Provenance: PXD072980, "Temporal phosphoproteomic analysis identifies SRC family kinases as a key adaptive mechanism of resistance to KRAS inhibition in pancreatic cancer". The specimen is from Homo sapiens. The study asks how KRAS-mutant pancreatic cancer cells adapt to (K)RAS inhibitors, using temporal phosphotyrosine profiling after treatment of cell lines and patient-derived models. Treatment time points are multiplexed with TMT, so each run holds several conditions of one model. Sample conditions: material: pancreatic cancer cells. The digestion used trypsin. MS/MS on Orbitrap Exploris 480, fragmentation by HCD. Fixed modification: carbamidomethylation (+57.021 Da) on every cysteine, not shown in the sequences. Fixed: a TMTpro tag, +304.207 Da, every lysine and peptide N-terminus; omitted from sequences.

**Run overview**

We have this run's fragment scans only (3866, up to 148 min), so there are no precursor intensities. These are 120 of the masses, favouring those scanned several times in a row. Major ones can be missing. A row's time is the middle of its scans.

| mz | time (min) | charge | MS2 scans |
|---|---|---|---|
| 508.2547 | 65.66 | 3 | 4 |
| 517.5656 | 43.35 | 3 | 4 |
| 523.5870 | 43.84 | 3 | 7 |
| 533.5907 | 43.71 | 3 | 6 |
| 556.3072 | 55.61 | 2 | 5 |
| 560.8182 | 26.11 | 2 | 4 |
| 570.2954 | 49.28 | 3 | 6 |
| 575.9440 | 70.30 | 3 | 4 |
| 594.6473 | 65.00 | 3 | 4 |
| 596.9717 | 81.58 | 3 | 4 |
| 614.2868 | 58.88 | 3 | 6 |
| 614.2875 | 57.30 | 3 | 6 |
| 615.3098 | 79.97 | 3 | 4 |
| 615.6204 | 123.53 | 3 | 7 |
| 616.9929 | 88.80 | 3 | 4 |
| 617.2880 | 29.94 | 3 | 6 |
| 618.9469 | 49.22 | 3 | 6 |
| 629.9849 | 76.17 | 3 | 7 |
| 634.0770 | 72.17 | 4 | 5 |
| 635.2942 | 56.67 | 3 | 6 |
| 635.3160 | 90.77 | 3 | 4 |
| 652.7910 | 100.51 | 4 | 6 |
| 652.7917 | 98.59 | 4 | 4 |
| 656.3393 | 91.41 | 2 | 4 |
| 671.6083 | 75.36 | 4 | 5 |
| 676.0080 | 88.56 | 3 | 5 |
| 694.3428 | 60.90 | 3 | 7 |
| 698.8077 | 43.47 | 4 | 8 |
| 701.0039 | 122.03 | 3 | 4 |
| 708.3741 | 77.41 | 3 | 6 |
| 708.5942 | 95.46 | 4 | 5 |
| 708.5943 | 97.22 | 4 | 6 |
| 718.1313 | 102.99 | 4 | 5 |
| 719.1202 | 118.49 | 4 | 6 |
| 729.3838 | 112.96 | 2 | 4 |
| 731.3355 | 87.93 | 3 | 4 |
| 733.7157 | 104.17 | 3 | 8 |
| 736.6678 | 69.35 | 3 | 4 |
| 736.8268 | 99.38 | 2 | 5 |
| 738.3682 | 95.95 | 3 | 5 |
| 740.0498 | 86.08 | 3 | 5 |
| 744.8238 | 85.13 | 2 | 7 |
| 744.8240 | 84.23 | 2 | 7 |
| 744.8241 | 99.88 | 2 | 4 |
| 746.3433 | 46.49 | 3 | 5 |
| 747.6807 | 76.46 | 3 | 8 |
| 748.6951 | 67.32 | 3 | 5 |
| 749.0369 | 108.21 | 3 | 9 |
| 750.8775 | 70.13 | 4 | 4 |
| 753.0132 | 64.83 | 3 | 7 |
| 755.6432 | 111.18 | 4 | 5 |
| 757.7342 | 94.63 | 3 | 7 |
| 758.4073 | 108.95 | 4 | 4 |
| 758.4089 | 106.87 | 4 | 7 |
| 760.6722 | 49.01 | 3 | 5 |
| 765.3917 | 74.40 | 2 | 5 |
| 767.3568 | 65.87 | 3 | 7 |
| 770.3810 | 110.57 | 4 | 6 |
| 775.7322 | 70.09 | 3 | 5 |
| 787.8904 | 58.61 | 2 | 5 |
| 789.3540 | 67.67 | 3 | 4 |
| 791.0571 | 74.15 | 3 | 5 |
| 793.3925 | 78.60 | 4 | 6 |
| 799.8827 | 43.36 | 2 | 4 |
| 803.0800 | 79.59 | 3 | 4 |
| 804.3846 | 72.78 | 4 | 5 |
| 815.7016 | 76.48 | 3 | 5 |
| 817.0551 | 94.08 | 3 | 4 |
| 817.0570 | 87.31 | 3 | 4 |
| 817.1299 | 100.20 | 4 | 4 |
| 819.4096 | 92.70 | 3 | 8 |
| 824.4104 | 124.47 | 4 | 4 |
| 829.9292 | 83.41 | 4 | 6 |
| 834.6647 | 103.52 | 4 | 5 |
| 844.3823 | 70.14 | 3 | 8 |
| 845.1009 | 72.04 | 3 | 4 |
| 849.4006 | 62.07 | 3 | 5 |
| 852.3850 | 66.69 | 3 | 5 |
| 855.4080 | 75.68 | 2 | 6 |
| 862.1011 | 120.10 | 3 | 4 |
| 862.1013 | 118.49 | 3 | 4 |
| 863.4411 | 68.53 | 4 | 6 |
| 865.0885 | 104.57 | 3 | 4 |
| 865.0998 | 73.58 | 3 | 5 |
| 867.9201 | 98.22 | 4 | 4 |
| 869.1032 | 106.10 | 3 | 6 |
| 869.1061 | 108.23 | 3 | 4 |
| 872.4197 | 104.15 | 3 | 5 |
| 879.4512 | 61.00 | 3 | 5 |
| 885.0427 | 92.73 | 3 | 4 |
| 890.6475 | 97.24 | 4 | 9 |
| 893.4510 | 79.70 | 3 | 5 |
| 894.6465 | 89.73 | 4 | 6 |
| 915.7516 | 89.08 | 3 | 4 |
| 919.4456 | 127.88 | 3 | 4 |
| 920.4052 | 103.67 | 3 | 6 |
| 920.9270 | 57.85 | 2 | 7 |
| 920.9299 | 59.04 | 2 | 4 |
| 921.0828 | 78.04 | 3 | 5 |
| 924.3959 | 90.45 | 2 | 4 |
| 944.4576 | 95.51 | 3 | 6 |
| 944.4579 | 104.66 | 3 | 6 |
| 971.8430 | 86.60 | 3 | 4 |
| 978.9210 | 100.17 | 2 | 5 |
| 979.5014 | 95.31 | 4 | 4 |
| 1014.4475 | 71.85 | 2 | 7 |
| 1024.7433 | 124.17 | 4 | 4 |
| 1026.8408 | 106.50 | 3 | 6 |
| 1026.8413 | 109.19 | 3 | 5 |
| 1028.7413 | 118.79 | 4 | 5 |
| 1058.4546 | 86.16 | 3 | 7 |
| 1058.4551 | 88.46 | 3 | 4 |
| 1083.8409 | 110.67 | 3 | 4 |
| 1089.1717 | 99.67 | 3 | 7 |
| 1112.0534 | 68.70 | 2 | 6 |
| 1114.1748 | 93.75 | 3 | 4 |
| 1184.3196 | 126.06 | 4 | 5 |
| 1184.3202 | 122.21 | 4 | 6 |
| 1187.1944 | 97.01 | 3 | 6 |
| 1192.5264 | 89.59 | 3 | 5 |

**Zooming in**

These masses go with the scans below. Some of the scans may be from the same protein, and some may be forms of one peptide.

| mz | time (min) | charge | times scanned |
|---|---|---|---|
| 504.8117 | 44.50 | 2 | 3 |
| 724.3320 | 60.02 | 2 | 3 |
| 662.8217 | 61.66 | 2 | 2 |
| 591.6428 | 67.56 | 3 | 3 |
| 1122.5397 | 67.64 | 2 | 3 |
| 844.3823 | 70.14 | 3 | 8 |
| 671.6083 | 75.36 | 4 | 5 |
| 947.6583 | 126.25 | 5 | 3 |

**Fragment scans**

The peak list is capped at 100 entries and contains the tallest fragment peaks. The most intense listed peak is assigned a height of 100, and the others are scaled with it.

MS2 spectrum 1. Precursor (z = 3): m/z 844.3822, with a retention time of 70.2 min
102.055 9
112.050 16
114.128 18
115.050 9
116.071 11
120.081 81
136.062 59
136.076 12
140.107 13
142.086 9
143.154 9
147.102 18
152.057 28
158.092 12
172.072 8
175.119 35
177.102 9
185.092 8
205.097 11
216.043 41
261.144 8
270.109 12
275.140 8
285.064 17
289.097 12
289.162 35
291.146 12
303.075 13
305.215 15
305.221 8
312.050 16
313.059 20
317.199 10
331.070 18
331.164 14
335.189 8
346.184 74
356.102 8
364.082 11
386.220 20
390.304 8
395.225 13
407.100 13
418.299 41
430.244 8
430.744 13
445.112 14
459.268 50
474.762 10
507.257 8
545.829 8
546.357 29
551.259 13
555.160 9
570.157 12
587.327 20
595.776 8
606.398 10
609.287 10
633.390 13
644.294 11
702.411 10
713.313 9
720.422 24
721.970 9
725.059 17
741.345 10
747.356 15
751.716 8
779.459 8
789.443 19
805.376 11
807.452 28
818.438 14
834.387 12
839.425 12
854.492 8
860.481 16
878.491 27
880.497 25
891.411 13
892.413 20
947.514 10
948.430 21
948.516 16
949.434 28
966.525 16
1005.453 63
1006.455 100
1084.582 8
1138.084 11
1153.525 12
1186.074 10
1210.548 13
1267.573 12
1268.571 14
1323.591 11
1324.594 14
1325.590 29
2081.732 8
Best candidate: LQSSSASY[Phospho]GGGFGGGSCQLGGGR - 0.60 or LQSSSAS[Phospho]YGGGFGGGSCQLGGGR - 0.35
Positional isomers that this scan does not fully resolve.
Labelled peaks for the leading candidate:
m/z 120.081: imm F
m/z 136.076: imm Y
m/z 158.092: y1-NH3
m/z 172.072: int. GGG
m/z 175.119: y1
m/z 216.043: imm Y(ph)
m/z 289.162: y3
m/z 305.215: whole tag
m/z 346.184: y4
m/z 390.304: a1
m/z 418.299: b1
m/z 445.112: int. SY[Phospho]GG
m/z 459.268: y5
m/z 546.357: b2
m/z 587.327: y6
m/z 633.390: b3
m/z 702.411: b4-H2O
m/z 720.422: b4
m/z 747.356: y7
m/z 779.459: a5
m/z 789.443: b5-H2O
m/z 807.452: b5
m/z 834.387: y8
m/z 860.481: b6-H2O
m/z 878.491: b6
m/z 891.411: y9
m/z 947.514: b7-H2O
m/z 948.430: y10
m/z 1005.453: y11
m/z 1323.591: y15
m/z 1324.594: y15 13C

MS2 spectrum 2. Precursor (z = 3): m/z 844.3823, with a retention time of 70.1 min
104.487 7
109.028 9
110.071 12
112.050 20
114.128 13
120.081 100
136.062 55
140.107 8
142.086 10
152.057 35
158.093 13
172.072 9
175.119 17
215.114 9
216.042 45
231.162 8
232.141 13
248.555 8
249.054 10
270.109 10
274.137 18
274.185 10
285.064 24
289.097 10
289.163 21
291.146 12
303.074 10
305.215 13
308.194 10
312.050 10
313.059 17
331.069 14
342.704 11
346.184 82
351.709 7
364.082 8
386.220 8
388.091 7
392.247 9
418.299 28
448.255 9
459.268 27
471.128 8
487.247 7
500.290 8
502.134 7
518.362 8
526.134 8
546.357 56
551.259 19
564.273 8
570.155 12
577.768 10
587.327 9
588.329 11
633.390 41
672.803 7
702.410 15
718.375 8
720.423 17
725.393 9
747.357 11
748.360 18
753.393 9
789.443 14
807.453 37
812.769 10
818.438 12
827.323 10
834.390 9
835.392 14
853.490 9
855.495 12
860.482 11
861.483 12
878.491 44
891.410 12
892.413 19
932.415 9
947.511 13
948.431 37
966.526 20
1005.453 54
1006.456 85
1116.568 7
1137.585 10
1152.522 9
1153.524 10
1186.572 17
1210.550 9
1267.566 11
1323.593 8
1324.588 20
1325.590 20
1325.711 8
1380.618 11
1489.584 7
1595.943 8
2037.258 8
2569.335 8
Best candidate: LQSSSASY[Phospho]GGGFGGGSCQLGGGR - 0.70 or LQSSSAS[Phospho]YGGGFGGGSCQLGGGR - 0.25
Positional isomers that this scan does not fully resolve.
Labelled peaks for the leading candidate:
m/z 120.081: imm F
m/z 158.093: y1-NH3
m/z 172.072: int. GGG
m/z 175.119: y1
m/z 215.114: y2-NH3
m/z 216.042: imm Y(ph)
m/z 232.141: y2
m/z 289.097: int. CQ
m/z 289.163: y3
m/z 303.074: int. SY[Phospho]-CO
m/z 305.215: whole tag
m/z 313.059: int. SY[Phospho]-H2O
m/z 331.069: int. SY[Phospho]
m/z 346.184: y4
m/z 388.091: int. SY[Phospho]G
m/z 418.299: b1
m/z 459.268: y5
m/z 518.362: a2
m/z 546.357: b2
m/z 587.327: y6
m/z 633.390: b3
m/z 702.410: b4-H2O
m/z 720.423: b4
m/z 747.357: y7
m/z 789.443: b5-H2O
m/z 807.453: b5
m/z 827.323: y17++
m/z 834.390: y8
m/z 860.482: b6-H2O
m/z 878.491: b6
m/z 891.410: y9
m/z 947.511: b7-H2O
m/z 948.431: y10
m/z 1005.453: y11
m/z 1152.522: y12
m/z 1153.524: y12 13C
m/z 1323.593: y15

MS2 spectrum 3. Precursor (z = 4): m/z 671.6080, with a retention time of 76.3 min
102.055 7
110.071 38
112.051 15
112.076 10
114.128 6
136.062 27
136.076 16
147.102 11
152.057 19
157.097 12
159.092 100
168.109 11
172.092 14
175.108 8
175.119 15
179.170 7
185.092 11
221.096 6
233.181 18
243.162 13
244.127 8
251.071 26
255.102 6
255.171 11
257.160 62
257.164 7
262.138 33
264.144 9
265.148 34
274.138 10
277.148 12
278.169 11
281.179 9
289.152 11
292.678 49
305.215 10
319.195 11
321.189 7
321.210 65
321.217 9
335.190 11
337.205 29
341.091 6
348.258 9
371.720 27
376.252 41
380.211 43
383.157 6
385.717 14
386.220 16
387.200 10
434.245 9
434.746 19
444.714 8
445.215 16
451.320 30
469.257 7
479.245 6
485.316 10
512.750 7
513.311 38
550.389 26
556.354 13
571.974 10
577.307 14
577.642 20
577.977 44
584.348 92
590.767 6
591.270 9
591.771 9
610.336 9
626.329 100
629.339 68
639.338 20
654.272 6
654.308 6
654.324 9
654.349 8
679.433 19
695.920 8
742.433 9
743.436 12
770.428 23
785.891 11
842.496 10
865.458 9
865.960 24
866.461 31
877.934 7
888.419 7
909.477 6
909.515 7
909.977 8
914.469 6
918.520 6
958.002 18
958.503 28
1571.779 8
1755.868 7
Best candidate: AHAWPSPY[Phospho]KDYEVK - 0.90 or AHAWPSPYKDY[Phospho]EVK - 0.05
Positional isomers that this scan does not fully resolve.
Labelled peaks for the leading candidate:
m/z 102.055: imm E
m/z 110.071: imm H
m/z 136.076: imm Y
m/z 159.092: imm W
m/z 257.160: b2++
m/z 292.678: b3++
m/z 305.215: whole tag
m/z 348.258: a1
m/z 376.252: b1
m/z 385.717: b4++
m/z 434.245: b5++
m/z 451.320: y1
m/z 485.316: a2
m/z 513.311: b2
m/z 550.389: y2
m/z 556.354: a3
m/z 577.307: y8+++
m/z 577.642: y8+++ 13C
m/z 584.348: b3
m/z 679.433: y3
m/z 742.433: a4
m/z 770.428: b4
m/z 842.496: y4
m/z 865.458: y8++
m/z 888.419: int. PY[Phospho]KD

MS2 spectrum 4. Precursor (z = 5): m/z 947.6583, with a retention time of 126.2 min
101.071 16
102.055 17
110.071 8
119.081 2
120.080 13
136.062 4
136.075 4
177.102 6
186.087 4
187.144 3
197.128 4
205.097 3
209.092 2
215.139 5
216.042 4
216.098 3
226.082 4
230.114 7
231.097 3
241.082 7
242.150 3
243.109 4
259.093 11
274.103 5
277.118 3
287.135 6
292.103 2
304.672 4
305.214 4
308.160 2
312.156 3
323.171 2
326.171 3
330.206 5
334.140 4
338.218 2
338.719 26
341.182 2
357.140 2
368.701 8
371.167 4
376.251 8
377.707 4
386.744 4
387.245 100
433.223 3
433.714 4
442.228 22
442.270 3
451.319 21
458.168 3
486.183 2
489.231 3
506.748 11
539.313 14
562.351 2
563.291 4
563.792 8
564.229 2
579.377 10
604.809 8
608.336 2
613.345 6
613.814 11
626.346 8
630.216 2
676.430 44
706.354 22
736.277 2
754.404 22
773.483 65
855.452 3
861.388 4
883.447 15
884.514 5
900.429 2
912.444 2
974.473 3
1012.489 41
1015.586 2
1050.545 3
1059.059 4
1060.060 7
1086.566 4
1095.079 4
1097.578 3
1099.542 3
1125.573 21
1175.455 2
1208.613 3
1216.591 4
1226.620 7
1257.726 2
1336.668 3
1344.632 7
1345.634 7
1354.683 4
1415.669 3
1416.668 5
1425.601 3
Best candidate: AYSQEEITQGFEETGDTLY[Phospho]APYSTHFQLQNQPPQK - 0.75 or AYSQEEITQGFEETGDTLYAPY[Phospho]STHFQLQNQPPQK - 0.10
Positional isomers that this scan does not fully resolve.
Labelled peaks for the leading candidate:
m/z 101.071: imm Q
m/z 102.055: imm E
m/z 110.071: imm H
m/z 120.080: imm F
m/z 136.075: imm Y
m/z 177.102: int. GF-CO
m/z 186.087: int. QG
m/z 187.144: int. IT-CO
m/z 197.128: int. IT-H2O
m/z 205.097: int. GF
m/z 215.139: int. IT
m/z 216.042: imm Y(ph)
m/z 216.098: int. SQ
m/z 230.114: int. TQ
m/z 231.097: int. ET
m/z 241.082: int. EE-H2O
m/z 242.150: int. QL
m/z 243.109: int. QN
m/z 259.093: int. EE
m/z 274.103: int. TGD
m/z 277.118: int. FE
m/z 287.135: int. TQG
m/z 305.214: whole tag
m/z 323.171: int. QPP
m/z 330.206: y3-NH3++
m/z 334.140: int. GFE
m/z 338.719: y3++
m/z 371.167: int. QNQ
m/z 376.251: b1
m/z 387.245: y4++
m/z 451.319: y1
m/z 458.168: int. TLY[Phospho]
m/z 539.313: b2
m/z 562.351: y2-NH3
m/z 579.377: y2
m/z 608.336: b3-H2O
m/z 626.346: b3
m/z 676.430: y3
m/z 754.404: b4
m/z 773.483: y4
m/z 855.452: a5
m/z 883.447: b5
m/z 884.514: y5-NH3
m/z 1012.489: b6
m/z 1015.586: y6
m/z 1050.545: y15-NH3++
m/z 1059.059: y15++
m/z 1097.578: a7
m/z 1125.573: b7
m/z 1208.613: b8-H2O
m/z 1226.620: b8
m/z 1336.668: b9-H2O
m/z 1354.683: b9

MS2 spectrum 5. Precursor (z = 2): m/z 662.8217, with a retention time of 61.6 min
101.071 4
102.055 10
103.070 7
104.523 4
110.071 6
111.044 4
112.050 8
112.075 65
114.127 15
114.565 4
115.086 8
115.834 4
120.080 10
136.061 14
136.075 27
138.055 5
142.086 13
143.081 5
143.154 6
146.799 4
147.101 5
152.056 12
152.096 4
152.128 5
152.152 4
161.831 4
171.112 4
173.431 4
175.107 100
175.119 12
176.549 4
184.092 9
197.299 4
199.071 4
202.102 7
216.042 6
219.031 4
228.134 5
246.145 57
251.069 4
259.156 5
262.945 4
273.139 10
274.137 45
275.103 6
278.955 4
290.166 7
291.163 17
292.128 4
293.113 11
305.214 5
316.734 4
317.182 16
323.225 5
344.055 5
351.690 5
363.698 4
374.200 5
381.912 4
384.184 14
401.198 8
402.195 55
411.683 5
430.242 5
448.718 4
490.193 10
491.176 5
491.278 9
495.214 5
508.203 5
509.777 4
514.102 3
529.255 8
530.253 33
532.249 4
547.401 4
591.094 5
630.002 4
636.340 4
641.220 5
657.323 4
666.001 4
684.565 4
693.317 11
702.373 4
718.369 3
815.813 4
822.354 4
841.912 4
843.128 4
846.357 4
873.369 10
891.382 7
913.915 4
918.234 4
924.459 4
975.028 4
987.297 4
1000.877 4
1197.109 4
Best candidate: no peptide assigned

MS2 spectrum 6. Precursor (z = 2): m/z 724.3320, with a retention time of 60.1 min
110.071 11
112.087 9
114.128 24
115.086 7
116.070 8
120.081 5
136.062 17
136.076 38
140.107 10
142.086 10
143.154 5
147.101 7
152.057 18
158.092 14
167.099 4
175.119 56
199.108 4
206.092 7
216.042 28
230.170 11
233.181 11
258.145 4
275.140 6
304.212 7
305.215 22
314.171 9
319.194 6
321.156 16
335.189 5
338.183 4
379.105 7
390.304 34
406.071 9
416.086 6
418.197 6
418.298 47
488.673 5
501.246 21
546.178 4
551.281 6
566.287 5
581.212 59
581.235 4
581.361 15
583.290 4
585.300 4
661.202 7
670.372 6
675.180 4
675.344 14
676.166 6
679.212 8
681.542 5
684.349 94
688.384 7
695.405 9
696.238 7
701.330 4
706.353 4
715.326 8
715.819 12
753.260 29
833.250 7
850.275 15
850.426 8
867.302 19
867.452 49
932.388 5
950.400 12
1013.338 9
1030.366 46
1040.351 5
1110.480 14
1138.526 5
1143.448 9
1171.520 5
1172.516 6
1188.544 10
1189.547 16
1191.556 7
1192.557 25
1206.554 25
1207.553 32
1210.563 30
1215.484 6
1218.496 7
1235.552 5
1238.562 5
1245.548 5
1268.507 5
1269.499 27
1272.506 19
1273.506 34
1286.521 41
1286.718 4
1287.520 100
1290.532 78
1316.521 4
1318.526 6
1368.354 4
Best candidate: IYNGDY[Phospho]YR - 0.99
Labelled peaks:
m/z 112.087: imm R-NH3
m/z 136.076: imm Y
m/z 158.092: y1-NH3
m/z 175.119: y1
m/z 216.042: imm Y(ph)
m/z 305.215: whole tag
m/z 321.156: y2-NH3
m/z 338.183: y2
m/z 390.304: a1
m/z 416.086: int. GDY[Phospho]
m/z 418.298: b1
m/z 581.212: y3
m/z 581.361: b2
m/z 675.344: p-H3PO4++
m/z 679.212: y4-NH3
m/z 695.405: b3
m/z 696.238: y4
m/z 715.326: p-H2O++
m/z 715.819: p-NH3++
m/z 753.260: y5
m/z 850.275: y6-NH3
m/z 850.426: b5-NH3
m/z 867.302: y6
m/z 867.452: b5
m/z 1013.338: y7-NH3
m/z 1030.366: y7
m/z 1110.480: b6

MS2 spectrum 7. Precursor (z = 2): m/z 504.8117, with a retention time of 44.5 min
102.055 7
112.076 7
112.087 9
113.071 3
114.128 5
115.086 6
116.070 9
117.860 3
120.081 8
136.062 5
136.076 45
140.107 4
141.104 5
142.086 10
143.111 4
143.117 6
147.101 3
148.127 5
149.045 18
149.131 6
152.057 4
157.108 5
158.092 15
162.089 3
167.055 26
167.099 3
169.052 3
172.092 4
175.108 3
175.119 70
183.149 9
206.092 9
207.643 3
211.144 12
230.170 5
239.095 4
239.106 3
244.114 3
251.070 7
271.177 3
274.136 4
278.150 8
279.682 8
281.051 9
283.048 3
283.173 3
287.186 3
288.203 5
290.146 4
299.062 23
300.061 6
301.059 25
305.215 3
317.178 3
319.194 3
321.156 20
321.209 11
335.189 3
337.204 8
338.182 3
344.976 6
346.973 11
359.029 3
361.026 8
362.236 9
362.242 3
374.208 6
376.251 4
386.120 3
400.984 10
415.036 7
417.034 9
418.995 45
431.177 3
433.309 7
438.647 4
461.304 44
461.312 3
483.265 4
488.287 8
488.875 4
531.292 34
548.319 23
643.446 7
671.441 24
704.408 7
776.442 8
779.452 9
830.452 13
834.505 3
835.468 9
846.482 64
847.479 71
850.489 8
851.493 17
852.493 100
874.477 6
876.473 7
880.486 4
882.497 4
Best candidate: no confident match

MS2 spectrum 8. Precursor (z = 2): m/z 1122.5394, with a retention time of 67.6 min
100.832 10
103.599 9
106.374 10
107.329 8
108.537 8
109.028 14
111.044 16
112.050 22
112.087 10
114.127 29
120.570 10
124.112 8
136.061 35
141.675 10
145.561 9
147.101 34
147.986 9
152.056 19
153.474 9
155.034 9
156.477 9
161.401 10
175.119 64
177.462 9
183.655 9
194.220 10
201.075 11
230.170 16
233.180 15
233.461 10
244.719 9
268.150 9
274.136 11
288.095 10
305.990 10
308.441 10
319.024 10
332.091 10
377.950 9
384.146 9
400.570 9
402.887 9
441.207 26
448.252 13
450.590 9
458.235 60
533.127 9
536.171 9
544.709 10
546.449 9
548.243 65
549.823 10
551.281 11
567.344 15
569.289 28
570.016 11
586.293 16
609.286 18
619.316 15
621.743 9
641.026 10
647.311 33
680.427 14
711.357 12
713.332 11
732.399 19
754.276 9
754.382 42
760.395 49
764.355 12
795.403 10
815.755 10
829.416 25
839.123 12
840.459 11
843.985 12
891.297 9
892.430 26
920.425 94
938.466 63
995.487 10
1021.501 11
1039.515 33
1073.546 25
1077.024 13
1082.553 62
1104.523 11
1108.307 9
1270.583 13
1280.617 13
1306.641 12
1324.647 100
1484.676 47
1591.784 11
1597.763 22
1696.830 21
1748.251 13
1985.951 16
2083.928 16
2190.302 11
Best candidate: Y[Phospho]VLCPSTTPSPAQPADR - 0.99
Labelled peaks:
m/z 112.087: imm R-NH3
m/z 175.119: y1
m/z 441.207: y4-NH3
m/z 458.235: y4
m/z 548.243: b1
m/z 586.293: y5
m/z 619.316: a2
m/z 647.311: b2
m/z 732.399: a3
m/z 754.382: y7
m/z 760.395: b3
m/z 892.430: a4
m/z 920.425: b4
m/z 938.466: y9
m/z 1021.501: y10-H2O
m/z 1039.515: y10
m/z 1073.546: p-H3PO4++
m/z 1306.641: y13-H2O
m/z 1324.647: y13
m/z 1484.676: y14
m/z 1597.763: y15
m/z 1696.830: y16

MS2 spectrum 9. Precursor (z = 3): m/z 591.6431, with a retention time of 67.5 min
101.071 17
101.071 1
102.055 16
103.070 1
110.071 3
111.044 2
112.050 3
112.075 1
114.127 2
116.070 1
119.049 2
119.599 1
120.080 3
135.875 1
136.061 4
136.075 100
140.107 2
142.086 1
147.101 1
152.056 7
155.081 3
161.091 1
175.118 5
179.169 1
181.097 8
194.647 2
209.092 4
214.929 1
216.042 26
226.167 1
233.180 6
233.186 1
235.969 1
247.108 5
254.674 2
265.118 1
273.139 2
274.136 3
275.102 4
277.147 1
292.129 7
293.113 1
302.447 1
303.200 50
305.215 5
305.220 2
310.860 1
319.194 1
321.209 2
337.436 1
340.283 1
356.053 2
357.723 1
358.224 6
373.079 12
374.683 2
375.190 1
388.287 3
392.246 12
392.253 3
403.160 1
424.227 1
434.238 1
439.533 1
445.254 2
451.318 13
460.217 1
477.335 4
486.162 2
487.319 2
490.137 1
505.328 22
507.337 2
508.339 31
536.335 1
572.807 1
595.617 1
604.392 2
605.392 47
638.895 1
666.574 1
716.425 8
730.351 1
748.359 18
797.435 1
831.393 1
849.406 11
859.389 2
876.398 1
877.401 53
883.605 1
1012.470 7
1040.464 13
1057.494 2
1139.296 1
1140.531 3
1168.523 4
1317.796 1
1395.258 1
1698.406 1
Best candidate: SIY[Phospho]EYQPGK - 0.99
Labelled peaks:
m/z 101.071: imm Q
m/z 102.055: imm E
m/z 136.075: imm Y
m/z 155.081: int. PG
m/z 216.042: imm Y(ph)
m/z 254.674: y2++
m/z 265.118: int. EY-CO
m/z 275.102: int. EY-H2O
m/z 292.129: int. YQ
m/z 293.113: int. EY
m/z 303.200: y3++
m/z 305.215: whole tag
m/z 373.079: int. Y[Phospho]E
m/z 392.246: b1
m/z 451.318: y1
m/z 477.335: a2
m/z 486.162: int. IY[Phospho]E
m/z 487.319: b2-H2O
m/z 505.328: b2
m/z 508.339: y2
m/z 605.392: y3
m/z 716.425: y4-NH3
m/z 730.351: b3-H2O
m/z 748.359: b3
m/z 849.406: a4
m/z 859.389: b4-H2O
m/z 877.401: b4
m/z 1012.470: a5
m/z 1040.464: b5
m/z 1140.531: a6
m/z 1168.523: b6

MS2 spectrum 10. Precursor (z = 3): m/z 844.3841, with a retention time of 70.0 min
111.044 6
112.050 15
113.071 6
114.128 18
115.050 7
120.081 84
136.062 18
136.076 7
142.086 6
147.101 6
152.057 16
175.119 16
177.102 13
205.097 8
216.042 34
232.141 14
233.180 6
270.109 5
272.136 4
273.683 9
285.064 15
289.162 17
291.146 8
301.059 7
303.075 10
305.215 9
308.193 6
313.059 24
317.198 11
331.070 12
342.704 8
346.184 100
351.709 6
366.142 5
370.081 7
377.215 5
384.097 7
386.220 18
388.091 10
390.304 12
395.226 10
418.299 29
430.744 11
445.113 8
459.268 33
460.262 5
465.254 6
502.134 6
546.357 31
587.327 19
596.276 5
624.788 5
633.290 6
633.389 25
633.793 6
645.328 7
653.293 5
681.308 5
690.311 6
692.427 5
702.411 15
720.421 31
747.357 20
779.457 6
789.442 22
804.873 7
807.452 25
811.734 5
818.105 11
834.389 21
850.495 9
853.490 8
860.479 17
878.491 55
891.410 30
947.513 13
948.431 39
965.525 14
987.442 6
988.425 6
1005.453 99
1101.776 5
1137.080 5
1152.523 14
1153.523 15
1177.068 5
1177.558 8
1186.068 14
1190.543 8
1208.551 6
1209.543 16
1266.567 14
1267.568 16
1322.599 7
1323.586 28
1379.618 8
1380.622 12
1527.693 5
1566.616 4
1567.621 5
Best candidate: LQSSSASY[Phospho]GGGFGGGSCQLGGGR - 0.99
Labelled peaks:
m/z 115.050: int. GG
m/z 120.081: imm F
m/z 136.076: imm Y
m/z 175.119: y1
m/z 177.102: int. GF-CO
m/z 205.097: int. GF
m/z 216.042: imm Y(ph)
m/z 232.141: y2
m/z 272.136: y3-NH3
m/z 289.162: y3
m/z 301.059: int. Y[Phospho]G
m/z 303.075: int. SY[Phospho]-CO
m/z 305.215: whole tag
m/z 313.059: int. SY[Phospho]-H2O
m/z 331.070: int. SY[Phospho]
m/z 346.184: y4
m/z 370.081: int. SY[Phospho]G-H2O
m/z 388.091: int. SY[Phospho]G
m/z 390.304: a1
m/z 418.299: b1
m/z 445.113: int. SY[Phospho]GG
m/z 459.268: y5
m/z 546.357: b2
m/z 587.327: y6
m/z 596.276: y13-H2O++
m/z 633.389: b3
m/z 653.293: y15-H2O++
m/z 692.427: a4
m/z 702.411: b4-H2O
m/z 720.421: b4
m/z 747.357: y7
m/z 779.457: a5
m/z 789.442: b5-H2O
m/z 807.452: b5
m/z 834.389: y8
m/z 850.495: a6
m/z 860.479: b6-H2O
m/z 878.491: b6
m/z 891.410: y9
m/z 947.513: b7-H2O
m/z 948.431: y10
m/z 965.525: b7
m/z 987.442: y11-H2O
m/z 988.425: y11-NH3
m/z 1005.453: y11
m/z 1152.523: y12
m/z 1153.523: y12 13C
m/z 1190.543: b8-H2O
m/z 1208.551: b8
m/z 1209.543: y13
m/z 1266.567: y14
m/z 1267.568: y14 13C
m/z 1322.599: b10
m/z 1323.586: y15
m/z 1379.618: b11
m/z 1380.622: b11 13C
m/z 1566.616: y16
m/z 1567.621: y16 13C

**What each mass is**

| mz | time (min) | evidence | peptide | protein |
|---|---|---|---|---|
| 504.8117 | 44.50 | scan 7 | unknown | - |
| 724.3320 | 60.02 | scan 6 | IYNGDY[Phospho]YR | AXL |
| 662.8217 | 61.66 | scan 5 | unknown | - |
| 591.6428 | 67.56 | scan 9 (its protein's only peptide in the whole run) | SIY[Phospho]EYQPGK | SORBS1 (rests on one peptide) |
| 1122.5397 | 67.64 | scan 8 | Y[Phospho]VLCPSTTPSPAQPADR | AXL |
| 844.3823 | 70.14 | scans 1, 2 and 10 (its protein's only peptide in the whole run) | LQSSSASY[Phospho]GGGFGGGSCQLGGGR | KRT13 (or a close relative), a contaminant (rests on one peptide) |
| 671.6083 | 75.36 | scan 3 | AHAWPSPY[Phospho]KDYEVK (site uncertain) | GPRC5A |
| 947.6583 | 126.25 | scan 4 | AYSQEEITQGFEETGDTLY[Phospho]APYSTHFQLQNQPPQK (site uncertain) | GPRC5A |

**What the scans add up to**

- Scans 3 and 4: 2 peptides of Retinoic acid-induced protein 3 (GPRC5A, Q8NFJ5). These scans cover residues 299-333 and 340-353 of its 357 residues.
- Scans 6 and 8: 2 peptides of Tyrosine-protein kinase receptor UFO (AXL, P30530). These scans cover residues 697-704 and 866-882 of its 894 residues.